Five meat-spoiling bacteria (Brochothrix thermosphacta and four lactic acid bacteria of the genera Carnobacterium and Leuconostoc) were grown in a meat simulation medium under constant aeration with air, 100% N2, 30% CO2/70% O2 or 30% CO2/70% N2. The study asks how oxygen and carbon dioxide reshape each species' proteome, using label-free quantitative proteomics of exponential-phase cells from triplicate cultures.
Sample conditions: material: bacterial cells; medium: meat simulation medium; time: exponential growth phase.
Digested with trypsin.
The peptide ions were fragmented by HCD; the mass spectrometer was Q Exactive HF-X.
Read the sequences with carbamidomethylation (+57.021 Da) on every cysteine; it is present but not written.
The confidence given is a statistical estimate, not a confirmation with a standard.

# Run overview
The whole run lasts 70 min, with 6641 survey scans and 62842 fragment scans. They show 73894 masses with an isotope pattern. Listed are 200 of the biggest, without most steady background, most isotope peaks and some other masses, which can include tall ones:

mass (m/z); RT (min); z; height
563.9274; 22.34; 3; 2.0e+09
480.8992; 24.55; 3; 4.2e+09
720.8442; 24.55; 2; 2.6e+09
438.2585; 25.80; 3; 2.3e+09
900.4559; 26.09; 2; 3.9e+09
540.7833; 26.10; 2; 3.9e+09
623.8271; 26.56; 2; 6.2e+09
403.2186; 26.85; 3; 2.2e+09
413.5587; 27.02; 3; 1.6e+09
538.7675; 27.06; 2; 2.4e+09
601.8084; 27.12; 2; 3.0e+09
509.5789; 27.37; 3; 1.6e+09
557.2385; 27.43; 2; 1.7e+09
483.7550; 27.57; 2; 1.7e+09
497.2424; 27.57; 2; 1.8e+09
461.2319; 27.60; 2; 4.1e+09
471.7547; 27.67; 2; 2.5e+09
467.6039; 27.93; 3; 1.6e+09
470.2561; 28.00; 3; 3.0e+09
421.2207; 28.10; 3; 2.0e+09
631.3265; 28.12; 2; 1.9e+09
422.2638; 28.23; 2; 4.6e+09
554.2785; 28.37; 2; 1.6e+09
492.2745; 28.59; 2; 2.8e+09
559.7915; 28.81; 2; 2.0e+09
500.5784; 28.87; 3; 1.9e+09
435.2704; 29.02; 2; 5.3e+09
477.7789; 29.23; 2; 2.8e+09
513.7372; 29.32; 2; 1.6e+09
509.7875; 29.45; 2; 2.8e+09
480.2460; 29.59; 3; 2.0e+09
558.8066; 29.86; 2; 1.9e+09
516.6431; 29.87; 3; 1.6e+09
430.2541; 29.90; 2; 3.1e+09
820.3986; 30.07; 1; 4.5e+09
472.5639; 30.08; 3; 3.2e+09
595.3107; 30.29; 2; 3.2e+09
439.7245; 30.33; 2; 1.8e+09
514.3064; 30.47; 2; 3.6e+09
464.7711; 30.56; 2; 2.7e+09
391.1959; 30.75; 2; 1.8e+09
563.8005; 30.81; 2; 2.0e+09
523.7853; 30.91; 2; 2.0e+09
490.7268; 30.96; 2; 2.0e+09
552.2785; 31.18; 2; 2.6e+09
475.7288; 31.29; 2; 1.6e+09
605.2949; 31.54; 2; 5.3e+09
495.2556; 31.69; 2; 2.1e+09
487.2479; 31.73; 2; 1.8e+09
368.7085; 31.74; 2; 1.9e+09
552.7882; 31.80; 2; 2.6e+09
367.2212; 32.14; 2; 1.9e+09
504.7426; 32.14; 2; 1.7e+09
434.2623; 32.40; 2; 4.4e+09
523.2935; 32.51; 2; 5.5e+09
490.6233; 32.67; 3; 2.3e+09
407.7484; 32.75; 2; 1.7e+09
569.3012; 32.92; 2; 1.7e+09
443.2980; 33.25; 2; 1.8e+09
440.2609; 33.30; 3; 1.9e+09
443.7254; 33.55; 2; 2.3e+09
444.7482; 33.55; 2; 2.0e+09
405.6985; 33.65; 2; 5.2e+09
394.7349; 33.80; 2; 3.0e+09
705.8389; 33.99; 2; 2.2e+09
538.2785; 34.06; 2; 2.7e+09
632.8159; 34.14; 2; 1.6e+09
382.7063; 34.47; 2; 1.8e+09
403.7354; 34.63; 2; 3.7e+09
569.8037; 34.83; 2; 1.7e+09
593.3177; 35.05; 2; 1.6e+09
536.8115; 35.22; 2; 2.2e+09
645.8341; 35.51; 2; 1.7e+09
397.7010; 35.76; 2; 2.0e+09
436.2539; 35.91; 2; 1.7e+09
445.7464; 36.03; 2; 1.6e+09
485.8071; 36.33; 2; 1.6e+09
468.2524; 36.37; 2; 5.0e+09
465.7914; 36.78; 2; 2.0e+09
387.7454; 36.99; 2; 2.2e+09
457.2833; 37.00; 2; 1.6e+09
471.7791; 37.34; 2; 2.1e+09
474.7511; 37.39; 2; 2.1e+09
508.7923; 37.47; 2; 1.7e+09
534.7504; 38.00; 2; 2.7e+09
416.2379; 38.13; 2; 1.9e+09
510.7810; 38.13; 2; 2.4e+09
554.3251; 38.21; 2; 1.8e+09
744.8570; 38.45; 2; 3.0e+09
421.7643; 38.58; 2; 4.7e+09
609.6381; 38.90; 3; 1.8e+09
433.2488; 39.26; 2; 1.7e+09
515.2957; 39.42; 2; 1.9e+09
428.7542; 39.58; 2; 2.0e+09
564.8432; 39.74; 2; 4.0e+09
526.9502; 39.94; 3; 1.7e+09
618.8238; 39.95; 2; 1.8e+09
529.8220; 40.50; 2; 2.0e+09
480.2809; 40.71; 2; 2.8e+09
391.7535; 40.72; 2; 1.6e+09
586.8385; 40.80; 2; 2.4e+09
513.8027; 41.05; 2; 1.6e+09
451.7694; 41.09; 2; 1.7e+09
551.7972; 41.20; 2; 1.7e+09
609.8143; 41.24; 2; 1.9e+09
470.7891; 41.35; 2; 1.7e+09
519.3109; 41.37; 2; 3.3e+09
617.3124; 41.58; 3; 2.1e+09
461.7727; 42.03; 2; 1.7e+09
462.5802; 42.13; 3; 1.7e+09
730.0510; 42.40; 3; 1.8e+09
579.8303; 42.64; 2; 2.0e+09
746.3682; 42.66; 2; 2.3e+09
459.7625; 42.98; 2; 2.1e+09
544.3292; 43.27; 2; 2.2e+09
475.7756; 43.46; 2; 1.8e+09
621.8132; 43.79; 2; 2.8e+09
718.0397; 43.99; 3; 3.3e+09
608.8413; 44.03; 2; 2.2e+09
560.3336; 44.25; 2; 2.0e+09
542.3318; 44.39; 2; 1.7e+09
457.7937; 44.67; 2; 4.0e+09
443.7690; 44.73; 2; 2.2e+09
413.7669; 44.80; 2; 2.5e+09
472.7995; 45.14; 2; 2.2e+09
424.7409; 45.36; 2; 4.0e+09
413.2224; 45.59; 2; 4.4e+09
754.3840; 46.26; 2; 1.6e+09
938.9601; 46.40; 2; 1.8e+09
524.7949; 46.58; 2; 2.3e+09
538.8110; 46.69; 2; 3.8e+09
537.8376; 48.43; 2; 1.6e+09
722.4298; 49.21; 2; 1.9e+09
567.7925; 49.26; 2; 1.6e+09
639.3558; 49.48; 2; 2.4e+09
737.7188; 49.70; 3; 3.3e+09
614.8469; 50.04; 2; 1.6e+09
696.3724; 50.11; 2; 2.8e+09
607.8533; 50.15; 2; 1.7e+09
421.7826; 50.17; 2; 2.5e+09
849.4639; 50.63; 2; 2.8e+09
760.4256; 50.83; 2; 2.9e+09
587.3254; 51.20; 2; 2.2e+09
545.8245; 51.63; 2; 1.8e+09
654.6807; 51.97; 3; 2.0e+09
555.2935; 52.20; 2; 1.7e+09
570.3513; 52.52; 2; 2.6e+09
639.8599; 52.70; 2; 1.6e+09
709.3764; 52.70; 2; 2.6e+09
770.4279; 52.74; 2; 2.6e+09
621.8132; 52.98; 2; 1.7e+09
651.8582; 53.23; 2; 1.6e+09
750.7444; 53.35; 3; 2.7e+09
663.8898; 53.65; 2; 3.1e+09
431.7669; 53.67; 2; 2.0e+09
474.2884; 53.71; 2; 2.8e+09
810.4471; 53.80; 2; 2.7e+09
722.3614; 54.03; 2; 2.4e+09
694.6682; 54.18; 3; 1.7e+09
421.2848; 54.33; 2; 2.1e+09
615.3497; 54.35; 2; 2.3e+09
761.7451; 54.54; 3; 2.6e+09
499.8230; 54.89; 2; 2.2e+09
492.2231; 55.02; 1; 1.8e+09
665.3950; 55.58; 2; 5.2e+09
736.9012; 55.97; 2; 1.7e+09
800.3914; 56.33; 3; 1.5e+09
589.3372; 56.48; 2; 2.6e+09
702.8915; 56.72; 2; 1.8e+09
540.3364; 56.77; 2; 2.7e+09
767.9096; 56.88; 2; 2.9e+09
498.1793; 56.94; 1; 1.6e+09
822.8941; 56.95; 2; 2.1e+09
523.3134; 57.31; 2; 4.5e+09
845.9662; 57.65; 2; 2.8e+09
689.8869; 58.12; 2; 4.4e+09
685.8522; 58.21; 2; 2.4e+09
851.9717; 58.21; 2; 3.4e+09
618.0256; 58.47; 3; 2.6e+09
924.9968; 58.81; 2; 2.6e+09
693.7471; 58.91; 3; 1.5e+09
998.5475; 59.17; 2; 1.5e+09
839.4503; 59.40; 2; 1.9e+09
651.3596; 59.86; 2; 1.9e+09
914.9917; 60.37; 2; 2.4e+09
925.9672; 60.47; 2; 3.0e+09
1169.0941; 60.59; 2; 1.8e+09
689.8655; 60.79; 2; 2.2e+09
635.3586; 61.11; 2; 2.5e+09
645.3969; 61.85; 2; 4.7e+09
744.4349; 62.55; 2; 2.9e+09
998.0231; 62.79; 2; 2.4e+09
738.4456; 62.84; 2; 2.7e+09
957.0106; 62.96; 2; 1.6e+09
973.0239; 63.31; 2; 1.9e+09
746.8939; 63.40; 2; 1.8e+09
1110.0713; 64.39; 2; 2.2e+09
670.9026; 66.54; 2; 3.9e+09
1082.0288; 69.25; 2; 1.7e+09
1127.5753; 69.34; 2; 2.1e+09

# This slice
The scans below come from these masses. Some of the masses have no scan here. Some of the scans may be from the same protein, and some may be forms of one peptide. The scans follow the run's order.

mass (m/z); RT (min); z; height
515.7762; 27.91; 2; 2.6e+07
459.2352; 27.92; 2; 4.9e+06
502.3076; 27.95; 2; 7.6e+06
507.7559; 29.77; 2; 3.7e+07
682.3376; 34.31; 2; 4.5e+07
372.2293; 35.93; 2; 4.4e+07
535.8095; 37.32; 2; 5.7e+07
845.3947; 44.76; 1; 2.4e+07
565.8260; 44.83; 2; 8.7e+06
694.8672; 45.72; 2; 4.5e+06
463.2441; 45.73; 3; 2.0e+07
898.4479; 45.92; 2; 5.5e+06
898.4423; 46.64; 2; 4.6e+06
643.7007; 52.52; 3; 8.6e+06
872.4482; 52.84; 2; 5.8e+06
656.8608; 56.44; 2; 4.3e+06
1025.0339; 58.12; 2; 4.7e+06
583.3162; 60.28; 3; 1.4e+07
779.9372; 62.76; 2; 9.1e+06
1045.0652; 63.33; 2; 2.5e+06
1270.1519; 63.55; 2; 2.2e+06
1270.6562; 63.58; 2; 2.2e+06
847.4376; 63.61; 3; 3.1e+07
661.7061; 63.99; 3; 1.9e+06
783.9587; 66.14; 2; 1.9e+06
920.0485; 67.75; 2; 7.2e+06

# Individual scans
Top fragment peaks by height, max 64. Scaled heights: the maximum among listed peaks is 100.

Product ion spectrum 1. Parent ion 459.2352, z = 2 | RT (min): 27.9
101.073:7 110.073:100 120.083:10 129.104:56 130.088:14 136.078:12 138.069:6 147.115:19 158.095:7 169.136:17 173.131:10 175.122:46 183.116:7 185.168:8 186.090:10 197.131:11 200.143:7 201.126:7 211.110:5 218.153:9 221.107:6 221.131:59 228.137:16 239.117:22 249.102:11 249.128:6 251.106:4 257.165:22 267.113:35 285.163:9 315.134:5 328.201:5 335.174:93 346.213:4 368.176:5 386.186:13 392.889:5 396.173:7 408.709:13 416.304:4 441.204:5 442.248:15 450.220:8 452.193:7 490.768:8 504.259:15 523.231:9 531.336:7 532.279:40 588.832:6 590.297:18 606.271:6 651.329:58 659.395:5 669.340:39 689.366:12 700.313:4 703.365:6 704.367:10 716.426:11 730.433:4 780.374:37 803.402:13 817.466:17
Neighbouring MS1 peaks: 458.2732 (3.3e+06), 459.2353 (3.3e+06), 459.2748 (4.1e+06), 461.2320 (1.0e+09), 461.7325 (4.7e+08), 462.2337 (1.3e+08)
Proposed peptide: TFHGEQAK - 99%
Protein: Methionine ABC transporter ATP-binding protein (RAK27_00455, A0AAW9K012)
Peak annotations:
Imm-Q: 101.07
Imm-H: 110.07
Imm-F: 120.08
y1-H2O: 129.10
y1-NH3: 130.09
y1: 147.12
y2-H2O: 200.14
y2-NH3: 201.13
y2: 218.15
a2: 221.13
b2: 249.13
internal GEQ: 315.13
y3-H2O: 328.20
y6 2+: 335.17
y3: 346.21
b3-H2O: 368.18
b3: 386.19
y7 2+: 408.71
internal HGEQ: 452.19
y5: 532.28
y6-H2O: 651.33
y6: 669.34
b6: 700.31

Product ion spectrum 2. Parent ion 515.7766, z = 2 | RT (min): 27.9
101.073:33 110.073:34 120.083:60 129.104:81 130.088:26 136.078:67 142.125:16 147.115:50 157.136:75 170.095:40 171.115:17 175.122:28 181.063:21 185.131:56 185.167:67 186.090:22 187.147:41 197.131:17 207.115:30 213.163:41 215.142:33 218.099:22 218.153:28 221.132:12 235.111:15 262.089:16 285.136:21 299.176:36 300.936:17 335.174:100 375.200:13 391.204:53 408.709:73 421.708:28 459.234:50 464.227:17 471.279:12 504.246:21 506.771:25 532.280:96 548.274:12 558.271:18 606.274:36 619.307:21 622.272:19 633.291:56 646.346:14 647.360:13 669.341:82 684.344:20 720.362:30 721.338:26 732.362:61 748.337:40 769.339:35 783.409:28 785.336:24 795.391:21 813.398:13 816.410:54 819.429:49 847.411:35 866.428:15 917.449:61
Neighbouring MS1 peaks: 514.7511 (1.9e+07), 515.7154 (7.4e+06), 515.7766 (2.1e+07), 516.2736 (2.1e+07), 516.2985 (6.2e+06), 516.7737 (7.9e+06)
Compared with scan 1, this peptide measures about 113.08 Da heavier. The two peak together, so the shorter may have broken off the longer in the ion source. Recurring here: that scan's y1, y2, y5, y6, y6 2+ and y7 2+. Moved by the same mass: scan 1's b6 to 813.40 (b7 here).
Proposed peptide: LTFHGEQAK - 99%
Protein: Methionine ABC transporter ATP-binding protein (RAK27_00455, A0AAW9K012)
Peak annotations:
Imm-Q: 101.07
Imm-H: 110.07
Imm-F: 120.08
y1-H2O: 129.10
y1-NH3: 130.09
y1: 147.12
a2: 187.15
b2-H2O: 197.13
b2: 215.14
y2: 218.15
y6 2+: 335.17
y7 2+: 408.71
y8 2+: 459.23
precursor-H2O 2+: 506.77
y5: 532.28
y6: 669.34
b7-H2O: 795.39
b7: 813.40
y7: 816.41
b8-H2O: 866.43

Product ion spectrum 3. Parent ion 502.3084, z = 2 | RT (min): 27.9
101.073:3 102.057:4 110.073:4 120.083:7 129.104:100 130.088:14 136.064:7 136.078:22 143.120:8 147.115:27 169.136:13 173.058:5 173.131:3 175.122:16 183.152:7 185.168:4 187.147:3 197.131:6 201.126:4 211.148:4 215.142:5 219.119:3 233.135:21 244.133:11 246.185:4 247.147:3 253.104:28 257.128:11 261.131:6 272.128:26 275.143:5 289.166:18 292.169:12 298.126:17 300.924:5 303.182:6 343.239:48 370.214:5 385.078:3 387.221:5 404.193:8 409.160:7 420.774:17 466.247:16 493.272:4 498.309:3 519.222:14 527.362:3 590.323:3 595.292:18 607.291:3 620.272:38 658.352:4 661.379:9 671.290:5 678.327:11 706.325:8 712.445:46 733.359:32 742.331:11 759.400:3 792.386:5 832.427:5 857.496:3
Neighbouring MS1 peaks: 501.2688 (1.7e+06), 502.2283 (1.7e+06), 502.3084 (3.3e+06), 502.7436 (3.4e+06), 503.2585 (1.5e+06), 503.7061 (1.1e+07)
Proposed peptide: YKGQAIPVK - 99%
Protein: ABC transporter ATP-binding protein (RAK27_16185, A0AAW9JUG1)
Peak annotations:
Imm-Q: 101.07
y1-H2O: 129.10
y1-NH3: 130.09
Imm-Y: 136.08
y1: 147.12
y2: 246.19
internal GQA: 257.13
b2-NH3: 275.14
b2: 292.17
y3: 343.24
internal GQAI: 370.21
y8 2+: 420.77
y5: 527.36
b6: 661.38
y7: 712.45
b8: 857.50

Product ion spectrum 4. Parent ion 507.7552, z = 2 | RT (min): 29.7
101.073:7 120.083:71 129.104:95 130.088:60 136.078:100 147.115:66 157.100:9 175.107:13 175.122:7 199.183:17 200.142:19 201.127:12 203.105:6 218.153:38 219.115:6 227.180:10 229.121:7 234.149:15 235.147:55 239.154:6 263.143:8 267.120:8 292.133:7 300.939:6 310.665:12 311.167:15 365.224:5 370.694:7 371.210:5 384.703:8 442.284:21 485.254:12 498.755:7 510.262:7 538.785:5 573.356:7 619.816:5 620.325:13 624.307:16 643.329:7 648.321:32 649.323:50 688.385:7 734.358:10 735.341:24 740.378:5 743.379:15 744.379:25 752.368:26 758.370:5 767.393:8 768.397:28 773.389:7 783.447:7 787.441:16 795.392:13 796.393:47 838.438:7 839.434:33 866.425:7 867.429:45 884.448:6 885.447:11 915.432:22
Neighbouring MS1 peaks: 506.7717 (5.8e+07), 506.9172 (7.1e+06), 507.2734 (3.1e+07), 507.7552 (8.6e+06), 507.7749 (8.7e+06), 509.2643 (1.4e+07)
Proposed peptide: VYQNFESK - 99%
Protein: MgtC/SapB family protein (RAK27_15490, A0AAW9JWP9)
Peak annotations:
Imm-Q: 101.07
Imm-F: 120.08
y1-H2O: 129.10
y1-NH3: 130.09
Imm-Y: 136.08
y1: 147.12
y2: 234.15
a2: 235.15
b2: 263.14
precursor-H2O 2+: 498.76
y4: 510.26
y5: 624.31
y6-H2O: 734.36
y6-NH3: 735.34
y6: 752.37
y7: 915.43

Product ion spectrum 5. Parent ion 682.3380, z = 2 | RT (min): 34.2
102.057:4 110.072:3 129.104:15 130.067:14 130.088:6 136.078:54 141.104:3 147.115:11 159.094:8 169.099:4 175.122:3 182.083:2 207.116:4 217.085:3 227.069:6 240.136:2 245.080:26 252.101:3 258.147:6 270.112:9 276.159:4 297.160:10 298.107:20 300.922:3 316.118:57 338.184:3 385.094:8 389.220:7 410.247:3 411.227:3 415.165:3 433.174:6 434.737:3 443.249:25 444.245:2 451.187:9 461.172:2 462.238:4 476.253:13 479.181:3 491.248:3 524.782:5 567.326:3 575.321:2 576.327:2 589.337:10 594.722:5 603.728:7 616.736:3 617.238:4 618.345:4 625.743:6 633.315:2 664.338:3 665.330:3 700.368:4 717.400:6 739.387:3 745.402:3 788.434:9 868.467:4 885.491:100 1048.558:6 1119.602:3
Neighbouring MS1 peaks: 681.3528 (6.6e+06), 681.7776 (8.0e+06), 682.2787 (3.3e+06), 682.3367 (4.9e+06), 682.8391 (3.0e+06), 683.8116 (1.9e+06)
Proposed peptide: EDAYPAQLSGGQK - 99%
Protein: Methionine ABC transporter ATP-binding protein (RAK27_00455, A0AAW9K012)
Peak annotations:
a1: 102.06
y1-H2O: 129.10
y1-NH3: 130.09
Imm-Y: 136.08
internal PA-CO: 141.10
y1: 147.12
internal PA: 169.10
a2: 217.09
b2-H2O: 227.07
b2: 245.08
y2-NH3: 258.15
internal PAQ: 297.16
b3-H2O: 298.11
b3: 316.12
y4: 389.22
internal PAQL: 410.25
y9-NH3 2+: 434.74
y9 2+: 443.25
a4: 451.19
b4-H2O: 461.17
y5: 476.25
b4: 479.18
y10 2+: 524.78
y6: 589.34
y7-NH3: 700.37
y7: 717.40
y8: 788.43
y9-NH3: 868.47
y9: 885.49
y10: 1048.56
y11: 1119.60

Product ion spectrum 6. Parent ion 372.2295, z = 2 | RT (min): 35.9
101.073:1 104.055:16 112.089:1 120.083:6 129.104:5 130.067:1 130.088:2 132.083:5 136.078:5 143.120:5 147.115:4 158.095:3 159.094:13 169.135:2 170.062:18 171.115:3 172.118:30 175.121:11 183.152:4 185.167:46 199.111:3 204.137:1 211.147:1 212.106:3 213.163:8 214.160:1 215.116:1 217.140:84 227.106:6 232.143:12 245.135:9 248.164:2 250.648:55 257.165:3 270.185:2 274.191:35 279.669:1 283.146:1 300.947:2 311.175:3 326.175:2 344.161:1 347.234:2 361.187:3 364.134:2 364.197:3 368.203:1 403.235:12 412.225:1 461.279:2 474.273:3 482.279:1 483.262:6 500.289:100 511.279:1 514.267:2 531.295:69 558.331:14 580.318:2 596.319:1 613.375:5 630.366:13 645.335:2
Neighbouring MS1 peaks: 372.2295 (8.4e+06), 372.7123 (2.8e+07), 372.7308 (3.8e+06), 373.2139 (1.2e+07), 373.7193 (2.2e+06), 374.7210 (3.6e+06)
Proposed peptide: LVGLEGR - 99%
Protein: Methionine ABC transporter ATP-binding protein (RAK27_00455, A0AAW9K012)
Peak annotations:
Imm-R-NH3: 112.09
y1-NH3: 158.10
y1: 175.12
a2: 185.17
b2: 213.16
y2-NH3: 215.12
y2: 232.14
b3: 270.19
y3-NH3: 344.16
y3: 361.19
y4: 474.27
y5-NH3: 514.27
y5: 531.30
y6: 630.37

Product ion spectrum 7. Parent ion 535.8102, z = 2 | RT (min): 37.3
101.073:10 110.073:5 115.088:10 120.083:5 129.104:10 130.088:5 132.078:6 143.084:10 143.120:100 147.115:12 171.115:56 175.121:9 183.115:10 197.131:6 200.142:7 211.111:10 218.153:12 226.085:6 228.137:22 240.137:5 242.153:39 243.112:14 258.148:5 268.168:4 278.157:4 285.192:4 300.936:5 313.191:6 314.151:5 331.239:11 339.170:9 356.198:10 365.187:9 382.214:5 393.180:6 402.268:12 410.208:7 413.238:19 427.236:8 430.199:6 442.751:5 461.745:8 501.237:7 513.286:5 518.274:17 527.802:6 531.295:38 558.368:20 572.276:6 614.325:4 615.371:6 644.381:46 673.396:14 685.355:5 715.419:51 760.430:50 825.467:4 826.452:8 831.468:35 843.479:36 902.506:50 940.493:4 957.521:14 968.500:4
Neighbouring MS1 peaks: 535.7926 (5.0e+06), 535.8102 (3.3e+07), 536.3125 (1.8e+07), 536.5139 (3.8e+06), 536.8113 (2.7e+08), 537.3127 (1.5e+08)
Proposed peptide: INQAIENLR - 99%
Protein: Methionine ABC transporter ATP-binding protein (RAK27_00455, A0AAW9K012)
Peak annotations:
Imm-Q: 101.07
y1: 175.12
a2: 200.14
b2-NH3: 211.11
b2: 228.14
internal QAI: 313.19
internal NQA: 314.15
b3-NH3: 339.17
b3: 356.20
b4-NH3: 410.21
y7-H2O 2+: 413.24
b4: 427.24
y4-H2O: 513.29
y4: 531.30
y5: 644.38
y6: 715.42
y7-H2O: 825.47
y7-NH3: 826.45
y7: 843.48
y8-NH3: 940.49
y8: 957.52

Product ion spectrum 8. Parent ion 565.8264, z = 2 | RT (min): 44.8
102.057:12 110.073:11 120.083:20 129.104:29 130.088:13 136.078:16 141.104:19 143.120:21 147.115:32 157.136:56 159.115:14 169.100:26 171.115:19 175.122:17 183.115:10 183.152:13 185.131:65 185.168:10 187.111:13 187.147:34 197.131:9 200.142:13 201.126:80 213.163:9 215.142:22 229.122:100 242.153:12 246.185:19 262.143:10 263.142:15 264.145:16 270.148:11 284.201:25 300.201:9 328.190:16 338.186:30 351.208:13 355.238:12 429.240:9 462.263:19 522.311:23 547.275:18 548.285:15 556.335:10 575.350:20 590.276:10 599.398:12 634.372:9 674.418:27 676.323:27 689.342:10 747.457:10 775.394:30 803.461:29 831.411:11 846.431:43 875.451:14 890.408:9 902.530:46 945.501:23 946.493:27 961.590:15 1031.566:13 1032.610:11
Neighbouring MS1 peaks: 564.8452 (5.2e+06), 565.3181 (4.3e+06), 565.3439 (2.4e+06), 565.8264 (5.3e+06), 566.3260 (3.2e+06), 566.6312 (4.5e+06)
Proposed peptide: VEVEVITDVK - 99%
Protein: Methionine ABC transporter ATP-binding protein (RAK27_00455, A0AAW9K012)
Peak annotations:
Imm-E: 102.06
y1-H2O: 129.10
y1-NH3: 130.09
y1: 147.12
a2: 201.13
b2: 229.12
y2: 246.19
b3: 328.19
internal VITD: 429.24
y4: 462.26
y5: 575.35
y6: 674.42
y7: 803.46
y8: 902.53
Probable second peptide in the scan: ALVAVEGDIDK, charge 2, m/z 565.32; its peaks: b2 185.13, y2 262.14, b3 284.20, b4 355.24, y6 676.32, y7 775.39, y8 846.43, y9 945.50

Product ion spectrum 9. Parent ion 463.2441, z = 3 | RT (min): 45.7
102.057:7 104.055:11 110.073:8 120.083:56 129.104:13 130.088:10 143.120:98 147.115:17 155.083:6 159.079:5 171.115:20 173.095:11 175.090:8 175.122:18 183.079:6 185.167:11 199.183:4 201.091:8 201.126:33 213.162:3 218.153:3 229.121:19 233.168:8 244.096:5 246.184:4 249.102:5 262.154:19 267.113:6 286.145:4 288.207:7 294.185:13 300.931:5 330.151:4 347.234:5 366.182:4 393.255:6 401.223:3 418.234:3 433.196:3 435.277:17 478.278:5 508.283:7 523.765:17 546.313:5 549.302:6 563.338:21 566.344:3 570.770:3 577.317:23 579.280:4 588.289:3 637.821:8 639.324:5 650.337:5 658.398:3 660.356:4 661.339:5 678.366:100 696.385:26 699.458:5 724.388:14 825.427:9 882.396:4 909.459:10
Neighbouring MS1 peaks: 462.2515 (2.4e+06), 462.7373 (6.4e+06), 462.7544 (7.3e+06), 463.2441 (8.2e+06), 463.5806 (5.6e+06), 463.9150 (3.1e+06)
Proposed peptide: IVEHGNVMDVFK - 99%
Protein: Methionine ABC transporter ATP-binding protein (RAK27_00455, A0AAW9K012)
Peak annotations:
Imm-E: 102.06
Imm-M: 104.06
Imm-H: 110.07
Imm-F: 120.08
y1-H2O: 129.10
y1-NH3: 130.09
y1: 147.12
a2: 185.17
b2: 213.16
y2: 294.19
internal VEH: 366.18
y3: 393.26
y4: 508.28
y9 2+: 523.77
y10-H2O 2+: 579.28
y10 2+: 588.29
y11 2+: 637.82
y5: 639.32
b6: 650.34
y8: 909.46

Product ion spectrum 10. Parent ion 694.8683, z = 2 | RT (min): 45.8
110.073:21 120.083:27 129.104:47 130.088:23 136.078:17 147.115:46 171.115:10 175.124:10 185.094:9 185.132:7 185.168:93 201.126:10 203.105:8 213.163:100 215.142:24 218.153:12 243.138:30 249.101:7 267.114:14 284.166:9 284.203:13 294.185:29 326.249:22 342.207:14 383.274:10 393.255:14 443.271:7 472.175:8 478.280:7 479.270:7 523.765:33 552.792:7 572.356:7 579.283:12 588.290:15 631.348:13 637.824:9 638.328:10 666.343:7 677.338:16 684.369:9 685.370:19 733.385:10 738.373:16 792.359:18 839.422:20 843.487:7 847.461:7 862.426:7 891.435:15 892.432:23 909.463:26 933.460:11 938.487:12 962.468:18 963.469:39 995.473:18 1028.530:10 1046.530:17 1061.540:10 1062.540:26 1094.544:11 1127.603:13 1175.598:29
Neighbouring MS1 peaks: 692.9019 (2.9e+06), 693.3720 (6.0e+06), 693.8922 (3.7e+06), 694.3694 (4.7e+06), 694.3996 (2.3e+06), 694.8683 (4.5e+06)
Proposed peptide: IVEHGNVMDVFK isolated at M+1 - 99%
Protein: Methionine ABC transporter ATP-binding protein (RAK27_00455, A0AAW9K012)
Peak annotations:
Imm-H: 110.07
Imm-F: 120.08
y1-H2O: 129.10
y1-NH3: 130.09
y1: 147.12
a2: 185.17
b2: 213.16
internal EH-H2O: 249.10
internal EH: 267.11
y2: 294.19
b3: 342.21
y3: 393.26
b4: 479.27
y9 2+: 523.77
y10-H2O 2+: 579.28
y10 2+: 588.29
y11 2+: 637.82
y11 2+ isotope: 638.33
y8-NH3: 892.43
y8: 909.46
b9: 995.47
y9: 1046.53
b10: 1094.54

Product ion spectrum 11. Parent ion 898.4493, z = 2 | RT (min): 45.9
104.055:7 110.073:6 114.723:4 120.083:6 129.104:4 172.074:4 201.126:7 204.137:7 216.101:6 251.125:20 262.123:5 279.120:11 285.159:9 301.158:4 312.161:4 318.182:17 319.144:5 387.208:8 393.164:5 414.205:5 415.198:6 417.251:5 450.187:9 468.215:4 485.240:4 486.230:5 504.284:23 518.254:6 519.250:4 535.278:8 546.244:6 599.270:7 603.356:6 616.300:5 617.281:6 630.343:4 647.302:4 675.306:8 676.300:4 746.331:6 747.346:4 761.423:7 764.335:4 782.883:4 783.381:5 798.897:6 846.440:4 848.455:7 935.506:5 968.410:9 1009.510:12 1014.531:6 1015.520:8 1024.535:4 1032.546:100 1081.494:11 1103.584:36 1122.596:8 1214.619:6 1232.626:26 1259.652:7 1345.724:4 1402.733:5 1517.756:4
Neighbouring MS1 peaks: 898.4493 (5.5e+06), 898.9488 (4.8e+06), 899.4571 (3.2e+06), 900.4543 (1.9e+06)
Proposed peptide: MFNGLEAPSSGTVSVNGK isolated at M+1 - 80%; or MFN(+0.98)GLEAPSSGTVSVNGK - 20%
Deamidation and a 13C precursor both add about 1 Da.
Protein: Methionine ABC transporter ATP-binding protein (RAK27_00455, A0AAW9K012)
Peak annotations, assuming the first:
Imm-M: 104.06
Imm-F: 120.08
y1-H2O: 129.10
internal NG: 172.07
internal TV: 201.13
y2: 204.14
a2: 251.13
internal FN: 262.12
b2: 279.12
internal NGL: 285.16
y3-NH3: 301.16
y3: 318.18
internal FNG: 319.14
b3: 393.16
internal NGLE: 414.21
y4: 417.25
b4: 450.19
y5: 504.28
b5-NH3: 546.24
y6: 603.36
b7-NH3: 746.33
y8: 761.42
y9: 848.46
y11-H2O: 1014.53
y11-NH3: 1015.52
y11: 1032.55
y12: 1103.58
y13-H2O: 1214.62
y13: 1232.63
y14: 1345.72
y15: 1402.73

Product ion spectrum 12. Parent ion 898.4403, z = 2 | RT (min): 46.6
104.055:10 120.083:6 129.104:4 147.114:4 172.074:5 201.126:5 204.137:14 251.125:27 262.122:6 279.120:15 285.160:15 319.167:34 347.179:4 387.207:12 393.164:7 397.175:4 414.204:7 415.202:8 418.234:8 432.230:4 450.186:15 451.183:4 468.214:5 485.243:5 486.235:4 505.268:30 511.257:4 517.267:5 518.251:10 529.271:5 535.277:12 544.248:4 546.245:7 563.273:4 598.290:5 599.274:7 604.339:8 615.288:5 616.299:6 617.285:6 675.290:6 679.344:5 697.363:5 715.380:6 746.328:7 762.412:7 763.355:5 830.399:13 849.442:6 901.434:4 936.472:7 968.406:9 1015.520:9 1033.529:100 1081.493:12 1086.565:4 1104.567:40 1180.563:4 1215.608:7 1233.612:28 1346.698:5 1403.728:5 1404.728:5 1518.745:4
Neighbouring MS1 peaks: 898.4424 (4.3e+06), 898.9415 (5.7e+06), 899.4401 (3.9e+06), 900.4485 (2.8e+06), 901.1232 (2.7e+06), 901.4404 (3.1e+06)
Proposed peptide: MFNGLEAPSSGTVSVN(+0.98)GK - 99%
Protein: Methionine ABC transporter ATP-binding protein (RAK27_00455, A0AAW9K012)
Peak annotations:
Imm-M: 104.06
Imm-F: 120.08
y1-H2O: 129.10
y1: 147.11
internal NG: 172.07
internal TV: 201.13
y2: 204.14
a2: 251.13
internal FN: 262.12
b2: 279.12
internal NGL: 285.16
y3: 319.17
b3: 393.16
internal NGLE: 414.20
y4: 418.23
internal FNGL: 432.23
b4: 450.19
y5: 505.27
y11 2+: 517.27
internal PSSGTV: 529.27
a5: 535.28
b5-NH3: 546.25
b5: 563.27
y6: 604.34
b6-NH3: 675.29
b7-NH3: 746.33
y8: 762.41
b7: 763.36
y9: 849.44
y10: 936.47
y11-H2O: 1015.52
y11: 1033.53
y12-H2O: 1086.57
y12: 1104.57
y13-H2O: 1215.61
y13: 1233.61
y14: 1346.70
y15: 1403.73
y15 isotope: 1404.73

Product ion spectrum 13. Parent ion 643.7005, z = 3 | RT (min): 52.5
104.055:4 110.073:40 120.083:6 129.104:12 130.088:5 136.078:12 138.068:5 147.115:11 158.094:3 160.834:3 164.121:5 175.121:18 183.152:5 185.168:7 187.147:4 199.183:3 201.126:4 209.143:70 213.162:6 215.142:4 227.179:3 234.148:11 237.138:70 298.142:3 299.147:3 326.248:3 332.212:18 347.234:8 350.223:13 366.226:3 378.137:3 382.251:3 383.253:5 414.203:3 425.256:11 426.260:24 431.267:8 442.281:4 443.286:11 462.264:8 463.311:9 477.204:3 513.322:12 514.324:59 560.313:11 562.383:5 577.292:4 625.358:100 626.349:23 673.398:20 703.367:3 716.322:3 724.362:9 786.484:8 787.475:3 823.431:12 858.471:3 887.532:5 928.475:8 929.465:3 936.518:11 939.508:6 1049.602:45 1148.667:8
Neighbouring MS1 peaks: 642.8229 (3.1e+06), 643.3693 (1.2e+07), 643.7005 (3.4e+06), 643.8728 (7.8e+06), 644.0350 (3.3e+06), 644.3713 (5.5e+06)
Proposed peptide: IVKEDEVDLTIIEGNIK isolated at M+1 - 90%
Protein: Methionine ABC transporter ATP-binding protein (RAK27_00455, A0AAW9K012)
Peak annotations:
y1-H2O: 129.10
y1-NH3: 130.09
y1: 147.12
a2: 185.17
b2: 213.16
y4: 431.27
y5: 560.31
y6: 673.40
y7: 786.48
y15 2+: 858.47
y8: 887.53
b8: 928.48

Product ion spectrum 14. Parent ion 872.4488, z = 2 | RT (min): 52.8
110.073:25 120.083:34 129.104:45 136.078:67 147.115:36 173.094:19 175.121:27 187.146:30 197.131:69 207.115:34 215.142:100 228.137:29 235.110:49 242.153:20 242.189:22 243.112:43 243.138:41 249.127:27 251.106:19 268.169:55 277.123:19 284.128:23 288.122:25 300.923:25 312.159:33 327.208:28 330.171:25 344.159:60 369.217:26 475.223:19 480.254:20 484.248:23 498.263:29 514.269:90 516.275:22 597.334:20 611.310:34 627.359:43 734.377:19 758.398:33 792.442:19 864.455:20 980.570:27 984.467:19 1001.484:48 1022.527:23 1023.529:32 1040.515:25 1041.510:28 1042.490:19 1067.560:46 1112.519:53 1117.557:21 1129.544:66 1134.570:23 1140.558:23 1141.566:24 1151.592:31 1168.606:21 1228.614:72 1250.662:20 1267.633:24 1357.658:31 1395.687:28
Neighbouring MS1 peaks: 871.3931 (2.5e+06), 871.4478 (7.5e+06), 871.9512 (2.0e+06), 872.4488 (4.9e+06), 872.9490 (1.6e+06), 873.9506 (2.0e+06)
Proposed peptide: LTATEVQENMLGITHS - 99%
Protein: ABC transporter ATP-binding protein (RAK27_16185, A0AAW9JUG1)
Peak annotations:
Imm-H: 110.07
internal TA: 173.09
a2: 187.15
b2-H2O: 197.13
b2: 215.14
internal VQ: 228.14
y2: 243.11
b3-H2O: 268.17
internal TEV-H2O: 312.16
internal TEV: 330.17
y3: 344.16
b4-H2O: 369.22
b5-H2O: 498.26
y5: 514.27
b5: 516.28
b6-H2O: 597.33
y6: 627.36
y7: 758.40
y9-NH3: 984.47
y9: 1001.48
y10-NH3: 1112.52
y10: 1129.54
y11: 1228.61
y12: 1357.66

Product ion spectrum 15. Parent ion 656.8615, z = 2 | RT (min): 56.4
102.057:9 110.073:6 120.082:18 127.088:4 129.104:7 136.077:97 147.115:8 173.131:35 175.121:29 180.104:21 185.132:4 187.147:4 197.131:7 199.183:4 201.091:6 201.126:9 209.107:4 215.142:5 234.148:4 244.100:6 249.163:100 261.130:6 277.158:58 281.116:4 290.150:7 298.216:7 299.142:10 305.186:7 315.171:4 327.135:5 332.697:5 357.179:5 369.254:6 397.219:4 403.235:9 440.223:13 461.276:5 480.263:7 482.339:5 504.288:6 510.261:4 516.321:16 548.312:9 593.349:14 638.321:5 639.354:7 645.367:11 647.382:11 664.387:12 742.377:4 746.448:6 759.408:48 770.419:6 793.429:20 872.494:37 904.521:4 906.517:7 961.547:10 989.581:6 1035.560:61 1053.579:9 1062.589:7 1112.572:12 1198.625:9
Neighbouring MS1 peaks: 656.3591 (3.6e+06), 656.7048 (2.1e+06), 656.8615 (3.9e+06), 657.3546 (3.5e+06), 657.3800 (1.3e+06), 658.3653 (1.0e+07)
Proposed peptide: LYYLNELIDR isolated at M+1 - 99%
Protein: ABC transporter ATP-binding protein (RAK27_16185, A0AAW9JUG1)
Peak annotations:
Imm-E: 102.06
Imm-Y: 136.08
y1: 175.12
a2: 249.16
b2: 277.16
y2: 290.15
internal LNE: 357.18
y3: 403.24
b3: 440.22
y4: 516.32
y5: 645.37
y6-NH3: 742.38
y6: 759.41
y7: 872.49
y8: 1035.56
y9: 1198.63

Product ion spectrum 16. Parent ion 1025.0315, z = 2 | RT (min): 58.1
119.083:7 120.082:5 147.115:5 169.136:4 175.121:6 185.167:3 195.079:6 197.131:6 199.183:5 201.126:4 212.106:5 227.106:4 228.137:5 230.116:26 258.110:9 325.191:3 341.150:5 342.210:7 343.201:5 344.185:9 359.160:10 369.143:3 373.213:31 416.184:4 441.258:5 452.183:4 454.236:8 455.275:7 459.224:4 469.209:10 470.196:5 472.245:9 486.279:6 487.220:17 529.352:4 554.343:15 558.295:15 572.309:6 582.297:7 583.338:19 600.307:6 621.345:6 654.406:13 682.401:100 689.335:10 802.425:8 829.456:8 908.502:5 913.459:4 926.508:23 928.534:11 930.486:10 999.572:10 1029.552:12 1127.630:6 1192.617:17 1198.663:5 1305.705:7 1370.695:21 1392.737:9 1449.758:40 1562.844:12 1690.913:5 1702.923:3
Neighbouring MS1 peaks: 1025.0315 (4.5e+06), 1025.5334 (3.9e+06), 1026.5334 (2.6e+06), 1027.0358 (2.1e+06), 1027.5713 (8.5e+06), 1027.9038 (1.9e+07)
Proposed peptide: TQEGAIGSLYVQLMGQPEK - 99%
Protein: Methionine ABC transporter ATP-binding protein (RAK27_00455, A0AAW9K012)
Peak annotations:
y1: 147.12
internal SL: 201.13
b2-H2O: 212.11
internal PE: 227.11
internal VQ: 228.14
b2: 230.12
internal QE: 258.11
b3-H2O: 341.15
b3: 359.16
y3: 373.21
b4: 416.18
a5: 459.22
b5-H2O: 469.21
b5-NH3: 470.20
b5: 487.22
y5: 558.30
a6: 572.31
b6-H2O: 582.30
b6: 600.31
y6: 689.34
y7: 802.43
y8-NH3: 913.46
y8: 930.49
y9: 1029.55
y10: 1192.62
y11: 1305.71
y12: 1392.74
y13: 1449.76
y14: 1562.84
y16: 1690.91

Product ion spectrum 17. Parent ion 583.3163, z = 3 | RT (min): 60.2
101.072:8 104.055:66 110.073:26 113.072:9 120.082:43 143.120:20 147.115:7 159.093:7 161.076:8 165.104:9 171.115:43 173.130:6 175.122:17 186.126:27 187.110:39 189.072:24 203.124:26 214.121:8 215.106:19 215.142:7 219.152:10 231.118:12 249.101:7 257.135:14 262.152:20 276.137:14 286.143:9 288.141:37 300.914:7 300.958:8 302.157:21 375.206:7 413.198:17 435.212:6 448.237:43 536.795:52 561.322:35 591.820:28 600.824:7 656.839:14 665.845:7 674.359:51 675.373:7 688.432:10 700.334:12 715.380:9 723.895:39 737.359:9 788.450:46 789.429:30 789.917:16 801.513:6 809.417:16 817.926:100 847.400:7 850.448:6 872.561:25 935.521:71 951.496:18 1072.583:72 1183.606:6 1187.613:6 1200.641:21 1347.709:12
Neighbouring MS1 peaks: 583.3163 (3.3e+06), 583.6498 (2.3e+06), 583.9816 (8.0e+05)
Proposed peptide: IGMVFQHFNLLWSR - 99%
Protein: Methionine ABC transporter ATP-binding protein (RAK27_00455, A0AAW9K012)
Peak annotations:
Imm-Q: 101.07
Imm-M: 104.06
Imm-H: 110.07
Imm-F: 120.08
a2: 143.12
Imm-W: 159.09
internal GM-CO: 161.08
b2: 171.12
y1: 175.12
internal GM: 189.07
internal MV-CO: 203.12
internal MV: 231.12
y2: 262.15
internal FQ: 276.14
internal GMV: 288.14
b3: 302.16
internal VFQ: 375.21
internal FQH: 413.20
internal GMVF: 435.21
y3: 448.24
y8 2+: 536.80
y4: 561.32
y9-H2O 2+: 591.82
y9 2+: 600.82
y10-NH3 2+: 665.85
y10 2+: 674.36
y11-NH3 2+: 715.38
y11 2+: 723.90
y6: 788.45
y13-NH3 2+: 809.42
y13 2+: 817.93
y7: 935.52
y8: 1072.58
y9-NH3: 1183.61
b10: 1187.61
y9: 1200.64
y10: 1347.71

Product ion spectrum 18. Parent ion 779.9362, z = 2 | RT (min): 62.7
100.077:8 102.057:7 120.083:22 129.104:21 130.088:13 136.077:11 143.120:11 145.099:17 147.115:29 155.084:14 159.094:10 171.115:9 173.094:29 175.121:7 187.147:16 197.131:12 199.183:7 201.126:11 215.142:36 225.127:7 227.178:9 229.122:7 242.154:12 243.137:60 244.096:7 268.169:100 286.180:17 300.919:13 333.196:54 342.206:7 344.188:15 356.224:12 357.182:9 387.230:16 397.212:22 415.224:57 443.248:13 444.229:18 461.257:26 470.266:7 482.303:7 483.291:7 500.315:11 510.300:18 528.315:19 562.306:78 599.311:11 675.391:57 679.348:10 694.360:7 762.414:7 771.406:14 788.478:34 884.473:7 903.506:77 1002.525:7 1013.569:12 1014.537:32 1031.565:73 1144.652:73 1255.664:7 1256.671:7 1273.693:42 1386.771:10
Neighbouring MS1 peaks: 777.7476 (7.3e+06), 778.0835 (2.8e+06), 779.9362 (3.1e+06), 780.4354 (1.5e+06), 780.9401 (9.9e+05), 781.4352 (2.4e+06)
Proposed peptide: ATLELQDILTQWK - 99%
Protein: ABC transporter ATP-binding protein (RAK27_16185, A0AAW9JUG1)
Peak annotations:
Imm-E: 102.06
y1-H2O: 129.10
y1-NH3: 130.09
a2: 145.10
y1: 147.12
b2-H2O: 155.08
Imm-W: 159.09
b2: 173.09
internal TL-CO: 187.15
internal TL-H2O: 197.13
internal IL-CO: 199.18
internal DI-CO: 201.13
internal TL: 215.14
internal LE-H2O: 225.13
internal IL: 227.18
internal DI: 229.12
internal LQ: 242.15
internal LE: 243.14
internal QD: 244.10
b3-H2O: 268.17
b3: 286.18
y2: 333.20
internal DIL: 342.21
internal TLE: 344.19
internal LEL: 356.22
internal LQD: 357.18
a4: 387.23
b4-H2O: 397.21
b4: 415.22
y7-H2O 2+: 443.25
y3-NH3: 444.23
y3: 461.26
internal LQDI: 470.27
a5: 500.32
b5-H2O: 510.30
b5: 528.32
y4: 562.31
y5: 675.39
y6: 788.48
y7: 903.51
y8-NH3: 1014.54
y8: 1031.57
y9: 1144.65
y10-NH3: 1256.67
y10: 1273.69
y11: 1386.77

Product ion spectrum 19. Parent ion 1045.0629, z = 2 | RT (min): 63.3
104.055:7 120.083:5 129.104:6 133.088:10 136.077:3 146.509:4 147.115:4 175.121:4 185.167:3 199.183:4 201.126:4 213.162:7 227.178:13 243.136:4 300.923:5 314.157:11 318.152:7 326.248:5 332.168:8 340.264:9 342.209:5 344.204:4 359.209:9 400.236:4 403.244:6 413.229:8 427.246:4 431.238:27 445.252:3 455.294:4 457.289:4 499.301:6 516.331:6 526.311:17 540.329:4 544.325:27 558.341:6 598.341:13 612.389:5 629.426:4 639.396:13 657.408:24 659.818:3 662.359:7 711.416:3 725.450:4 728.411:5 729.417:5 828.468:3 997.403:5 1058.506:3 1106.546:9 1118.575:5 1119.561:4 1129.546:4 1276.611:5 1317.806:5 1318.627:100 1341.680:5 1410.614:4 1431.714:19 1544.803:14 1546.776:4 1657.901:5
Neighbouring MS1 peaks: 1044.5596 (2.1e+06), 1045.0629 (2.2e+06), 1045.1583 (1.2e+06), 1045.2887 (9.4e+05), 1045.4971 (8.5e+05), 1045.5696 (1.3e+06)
Proposed peptide: unassigned

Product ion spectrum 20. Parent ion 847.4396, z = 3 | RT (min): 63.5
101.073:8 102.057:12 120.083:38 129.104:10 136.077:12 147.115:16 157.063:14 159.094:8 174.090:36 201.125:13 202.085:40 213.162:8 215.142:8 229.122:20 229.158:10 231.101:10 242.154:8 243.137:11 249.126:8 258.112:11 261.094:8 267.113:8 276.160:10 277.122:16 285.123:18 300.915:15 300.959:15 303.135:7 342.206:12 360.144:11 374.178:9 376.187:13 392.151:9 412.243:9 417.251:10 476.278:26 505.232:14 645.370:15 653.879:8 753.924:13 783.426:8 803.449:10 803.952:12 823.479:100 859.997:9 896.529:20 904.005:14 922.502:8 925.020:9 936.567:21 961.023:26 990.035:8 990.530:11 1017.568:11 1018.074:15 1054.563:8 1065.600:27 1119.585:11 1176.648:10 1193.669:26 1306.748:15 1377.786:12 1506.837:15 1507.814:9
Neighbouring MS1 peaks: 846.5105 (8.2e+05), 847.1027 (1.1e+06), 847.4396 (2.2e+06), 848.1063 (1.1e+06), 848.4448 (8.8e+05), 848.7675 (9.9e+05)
Proposed peptide: NSTEEMELVEALQEIPHITVEK isolated at M+1 - 99%
Protein: MgtC/SapB family protein (RAK27_15490, A0AAW9JWP9)
Peak annotations:
Imm-Q: 101.07
Imm-E: 102.06
y1-H2O: 129.10
y1: 147.12
a2: 174.09
internal TV: 201.13
b2: 202.09
internal LV: 213.16
internal IT: 215.14
internal VE: 229.12
internal TE: 231.10
internal LQ: 242.15
internal EL: 243.14
internal QE: 258.11
internal EM: 261.09
y2: 276.16
b3-H2O: 285.12
b3: 303.14
internal ELV: 342.21
internal TEE: 360.14
internal MEL: 374.18
y7 2+: 412.24
y4: 476.28
y11-NH3 2+: 645.37
y11 2+: 653.88
y13 2+: 753.92
y14 2+: 803.45
y14 2+ isotope: 803.95
y7: 823.48
y15 2+: 860.00
y8: 936.57
y17 2+: 990.04
y17 2+ isotope: 990.53
y18 2+: 1054.56
y9: 1065.60
y10-NH3: 1176.65
y10: 1193.67
y11: 1306.75
y12: 1377.79
y13: 1506.84

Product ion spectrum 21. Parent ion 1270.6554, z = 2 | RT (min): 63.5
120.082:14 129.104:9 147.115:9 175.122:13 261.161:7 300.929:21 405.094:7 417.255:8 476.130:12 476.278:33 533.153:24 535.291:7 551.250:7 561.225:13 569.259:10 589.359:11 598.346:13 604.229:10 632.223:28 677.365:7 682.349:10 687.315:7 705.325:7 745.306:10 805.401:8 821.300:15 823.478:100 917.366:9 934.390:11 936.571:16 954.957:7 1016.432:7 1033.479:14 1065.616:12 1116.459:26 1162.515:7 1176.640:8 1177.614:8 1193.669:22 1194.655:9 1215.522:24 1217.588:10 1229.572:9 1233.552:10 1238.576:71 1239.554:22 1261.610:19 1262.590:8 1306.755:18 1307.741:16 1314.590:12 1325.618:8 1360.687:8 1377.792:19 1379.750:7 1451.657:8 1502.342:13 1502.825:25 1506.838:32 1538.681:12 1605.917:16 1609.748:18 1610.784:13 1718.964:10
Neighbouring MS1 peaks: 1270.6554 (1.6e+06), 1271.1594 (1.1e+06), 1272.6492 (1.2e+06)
Proposed peptide: NSTEEMELVEALQEIPHITVEK isolated at M+1 - 99%
Protein: MgtC/SapB family protein (RAK27_15490, A0AAW9JWP9)
Peak annotations:
y1-H2O: 129.10
y1: 147.12
y4: 476.28
b5: 561.23
y5: 589.36
b7: 821.30
y7: 823.48
b8-NH3: 917.37
b8: 934.39
y8: 936.57
b9-NH3: 1016.43
b9: 1033.48
y9: 1065.62
b10: 1162.52
y10-NH3: 1176.64
y10: 1193.67
b11-H2O: 1215.52
b11: 1233.55
y11: 1306.76
y12: 1377.79
y13: 1506.84
y14: 1605.92

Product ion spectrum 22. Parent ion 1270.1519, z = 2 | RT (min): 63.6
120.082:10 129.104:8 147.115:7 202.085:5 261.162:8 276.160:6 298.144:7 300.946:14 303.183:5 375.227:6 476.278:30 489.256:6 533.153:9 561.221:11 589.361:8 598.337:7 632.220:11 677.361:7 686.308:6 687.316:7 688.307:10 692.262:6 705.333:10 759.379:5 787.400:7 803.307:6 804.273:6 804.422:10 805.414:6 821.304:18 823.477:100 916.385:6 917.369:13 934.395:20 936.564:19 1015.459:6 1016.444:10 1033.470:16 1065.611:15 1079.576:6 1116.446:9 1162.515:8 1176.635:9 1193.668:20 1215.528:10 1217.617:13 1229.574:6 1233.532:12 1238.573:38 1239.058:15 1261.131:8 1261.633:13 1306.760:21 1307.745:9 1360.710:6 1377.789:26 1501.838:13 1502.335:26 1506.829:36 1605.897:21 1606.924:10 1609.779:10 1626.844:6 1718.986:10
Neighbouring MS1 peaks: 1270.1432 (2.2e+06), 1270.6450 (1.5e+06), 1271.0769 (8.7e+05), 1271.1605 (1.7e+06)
Proposed peptide: NSTEEMELVEALQEIPHITVEK - 99%
Protein: MgtC/SapB family protein (RAK27_15490, A0AAW9JWP9)
Peak annotations:
y1-H2O: 129.10
y1: 147.12
b2: 202.09
y2: 276.16
y3: 375.23
y4: 476.28
b5: 561.22
y5: 589.36
b6: 692.26
b7-H2O: 803.31
b7-NH3: 804.27
b7: 821.30
y7: 823.48
b8-H2O: 916.39
b8-NH3: 917.37
b8: 934.40
y8: 936.56
b9-H2O: 1015.46
b9-NH3: 1016.44
b9: 1033.47
y9: 1065.61
b10: 1162.52
y10-NH3: 1176.64
y10: 1193.67
b11-H2O: 1215.53
b11: 1233.53
precursor-H2O 2+: 1261.13
precursor-NH3 2+: 1261.63
y11: 1306.76
y12: 1377.79
y13: 1506.83
y14: 1605.90
y15: 1718.99

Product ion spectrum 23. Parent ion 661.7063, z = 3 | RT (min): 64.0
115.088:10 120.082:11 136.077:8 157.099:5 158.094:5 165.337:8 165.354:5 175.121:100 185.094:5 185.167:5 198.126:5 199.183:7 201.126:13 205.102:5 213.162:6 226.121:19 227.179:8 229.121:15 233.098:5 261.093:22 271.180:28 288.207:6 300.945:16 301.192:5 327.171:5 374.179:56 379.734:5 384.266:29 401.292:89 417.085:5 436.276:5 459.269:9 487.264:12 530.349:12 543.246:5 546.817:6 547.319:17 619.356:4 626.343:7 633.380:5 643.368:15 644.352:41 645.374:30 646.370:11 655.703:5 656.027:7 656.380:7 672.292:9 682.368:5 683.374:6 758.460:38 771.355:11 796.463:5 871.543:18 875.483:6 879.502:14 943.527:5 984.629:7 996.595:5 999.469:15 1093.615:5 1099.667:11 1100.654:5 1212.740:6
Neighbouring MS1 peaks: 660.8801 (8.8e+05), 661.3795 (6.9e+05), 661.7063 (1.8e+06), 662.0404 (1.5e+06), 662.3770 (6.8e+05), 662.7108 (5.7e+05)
Proposed peptide: PQTTDEVLDLLLDINKR - 99%
Protein: Methionine ABC transporter ATP-binding protein (RAK27_00455, A0AAW9K012)
Peak annotations:
y1-NH3: 158.09
y1: 175.12
a2: 198.13
b2: 226.12
b3: 327.17
y6 2+: 379.73
y7 2+: 436.28
y4: 530.35
b5: 543.25
y5: 645.37
precursor-H2O 3+: 655.70
precursor-NH3 3+: 656.03
b6: 672.29
y6: 758.46
b7: 771.36
y7: 871.54
y15 2+: 879.50
y16 2+: 943.53
y8: 984.63
b9: 999.47
y9: 1099.67
y10: 1212.74

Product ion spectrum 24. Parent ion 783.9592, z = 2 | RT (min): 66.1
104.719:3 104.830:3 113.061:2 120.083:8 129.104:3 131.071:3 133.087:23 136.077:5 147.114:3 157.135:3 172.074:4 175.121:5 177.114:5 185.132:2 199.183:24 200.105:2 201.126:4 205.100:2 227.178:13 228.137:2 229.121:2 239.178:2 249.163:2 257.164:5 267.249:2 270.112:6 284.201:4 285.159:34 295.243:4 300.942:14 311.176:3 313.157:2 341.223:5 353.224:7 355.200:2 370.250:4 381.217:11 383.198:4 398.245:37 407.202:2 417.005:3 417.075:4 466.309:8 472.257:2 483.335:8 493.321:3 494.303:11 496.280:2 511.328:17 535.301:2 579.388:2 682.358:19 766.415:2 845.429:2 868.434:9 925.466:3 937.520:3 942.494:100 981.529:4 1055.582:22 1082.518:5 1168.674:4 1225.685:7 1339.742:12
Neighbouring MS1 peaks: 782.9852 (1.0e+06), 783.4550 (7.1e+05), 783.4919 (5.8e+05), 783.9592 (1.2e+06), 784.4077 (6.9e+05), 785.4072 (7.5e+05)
Proposed peptide: IINGLIPYFFGGVR isolated at M+1 - 99%
Protein: ABC transporter ATP-binding protein (RAK27_16185, A0AAW9JUG1)
Peak annotations:
Imm-F: 120.08
Imm-Y: 136.08
internal NG: 172.07
y1: 175.12
a2: 199.18
internal FG: 205.10
b2: 227.18
internal IN: 228.14
y2-NH3: 257.16
internal GLI: 284.20
internal ING: 285.16
b3: 341.22
a4: 370.25
b4-NH3: 381.22
b4: 398.25
a5: 483.34
b5-H2O: 493.32
b5-NH3: 494.30
b5: 511.33
y5: 535.30
y7: 845.43
y8-NH3: 925.47
y8: 942.49
y9: 1055.58
y10: 1168.67
y11: 1225.69
y12: 1339.74

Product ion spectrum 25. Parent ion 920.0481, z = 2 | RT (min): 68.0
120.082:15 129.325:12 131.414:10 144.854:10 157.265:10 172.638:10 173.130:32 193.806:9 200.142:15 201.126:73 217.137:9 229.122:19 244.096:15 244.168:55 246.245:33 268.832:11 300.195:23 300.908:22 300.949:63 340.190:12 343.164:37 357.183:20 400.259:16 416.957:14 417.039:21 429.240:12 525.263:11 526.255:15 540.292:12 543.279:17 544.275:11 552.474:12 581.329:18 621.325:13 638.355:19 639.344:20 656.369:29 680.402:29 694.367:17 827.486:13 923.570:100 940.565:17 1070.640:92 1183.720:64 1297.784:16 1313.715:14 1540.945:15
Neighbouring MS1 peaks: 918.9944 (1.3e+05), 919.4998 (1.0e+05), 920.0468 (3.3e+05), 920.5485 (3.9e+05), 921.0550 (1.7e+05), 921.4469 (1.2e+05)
Proposed peptide: TVVENILFPLEIAGVPK - 99%
Protein: Methionine ABC transporter ATP-binding protein (RAK27_00455, A0AAW9K012)
Peak annotations:
Imm-F: 120.08
a2: 173.13
b2: 201.13
internal VE: 229.12
internal EN: 244.10
y2: 244.17
b3: 300.20
internal PLE: 340.19
internal VEN: 343.16
internal ENI: 357.18
y4: 400.26
b4: 429.24
b5-NH3: 526.26
b5: 543.28
b6-H2O: 638.36
b6-NH3: 639.34
b6: 656.37
y9: 923.57
y10: 1070.64
y11: 1183.72

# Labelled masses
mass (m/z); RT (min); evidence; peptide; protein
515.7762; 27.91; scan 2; LTFHGEQAK; Methionine ABC transporter ATP-binding protein (A0AAW9K012)
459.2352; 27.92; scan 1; TFHGEQAK; Methionine ABC transporter ATP-binding protein (A0AAW9K012)
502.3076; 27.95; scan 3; YKGQAIPVK; ABC transporter ATP-binding protein (A0AAW9JUG1)
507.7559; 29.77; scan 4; VYQNFESK; MgtC/SapB family protein (A0AAW9JWP9)
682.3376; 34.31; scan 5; EDAYPAQLSGGQK; Methionine ABC transporter ATP-binding protein (A0AAW9K012)
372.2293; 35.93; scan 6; LVGLEGR; Methionine ABC transporter ATP-binding protein (A0AAW9K012)
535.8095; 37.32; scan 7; INQAIENLR; Methionine ABC transporter ATP-binding protein (A0AAW9K012)
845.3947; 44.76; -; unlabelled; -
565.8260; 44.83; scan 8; VEVEVITDVK; Methionine ABC transporter ATP-binding protein (A0AAW9K012)
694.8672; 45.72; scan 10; IVEHGNVMDVFK isolated at M+1; Methionine ABC transporter ATP-binding protein (A0AAW9K012)
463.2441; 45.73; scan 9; IVEHGNVMDVFK; Methionine ABC transporter ATP-binding protein (A0AAW9K012)
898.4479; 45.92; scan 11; MFNGLEAPSSGTVSVNGK isolated at M+1 (uncertain); Methionine ABC transporter ATP-binding protein (A0AAW9K012)
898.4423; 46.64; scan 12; MFNGLEAPSSGTVSVN(+0.98)GK; Methionine ABC transporter ATP-binding protein (A0AAW9K012)
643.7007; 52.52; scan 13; IVKEDEVDLTIIEGNIK isolated at M+1; Methionine ABC transporter ATP-binding protein (A0AAW9K012)
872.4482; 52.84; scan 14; LTATEVQENMLGITHS; ABC transporter ATP-binding protein (A0AAW9JUG1)
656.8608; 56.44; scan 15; LYYLNELIDR isolated at M+1; ABC transporter ATP-binding protein (A0AAW9JUG1)
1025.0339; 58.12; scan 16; TQEGAIGSLYVQLMGQPEK; Methionine ABC transporter ATP-binding protein (A0AAW9K012)
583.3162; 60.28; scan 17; IGMVFQHFNLLWSR; Methionine ABC transporter ATP-binding protein (A0AAW9K012)
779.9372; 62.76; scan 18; ATLELQDILTQWK; ABC transporter ATP-binding protein (A0AAW9JUG1)
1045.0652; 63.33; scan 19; unlabelled; -
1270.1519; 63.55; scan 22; NSTEEMELVEALQEIPHITVEK; MgtC/SapB family protein (A0AAW9JWP9)
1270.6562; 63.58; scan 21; NSTEEMELVEALQEIPHITVEK isolated at M+1; MgtC/SapB family protein (A0AAW9JWP9)
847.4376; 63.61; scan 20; NSTEEMELVEALQEIPHITVEK isolated at M+1; MgtC/SapB family protein (A0AAW9JWP9)
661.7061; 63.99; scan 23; PQTTDEVLDLLLDINKR; Methionine ABC transporter ATP-binding protein (A0AAW9K012)
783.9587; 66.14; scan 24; IINGLIPYFFGGVR isolated at M+1; ABC transporter ATP-binding protein (A0AAW9JUG1)
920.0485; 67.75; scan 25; TVVENILFPLEIAGVPK; Methionine ABC transporter ATP-binding protein (A0AAW9K012)

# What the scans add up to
- Scans 1, 2, 5, 6, 7, 8, 9, 10, 11, 12, 13, 16, 17, 23 and 25: 13 peptides of Methionine ABC transporter ATP-binding protein (RAK27_00455, A0AAW9K012). These scans cover residues 50-67, 84-114, 127-146, 173-189, 219-230, 270-278, 285-301, 303-330 and 334-343 of its 343 residues.
- Scans 3, 14, 15, 18 and 24: 5 peptides of ABC transporter ATP-binding protein (RAK27_16185, A0AAW9JUG1). These scans cover residues 47-60, 175-187, 200-209, 324-332 and 478-493 of its 493 residues.
- Scans 4, 20, 21 and 22: 2 peptides of MgtC/SapB family protein (RAK27_15490, A0AAW9JWP9). These scans cover residues 173-180 and 200-221 of its 223 residues.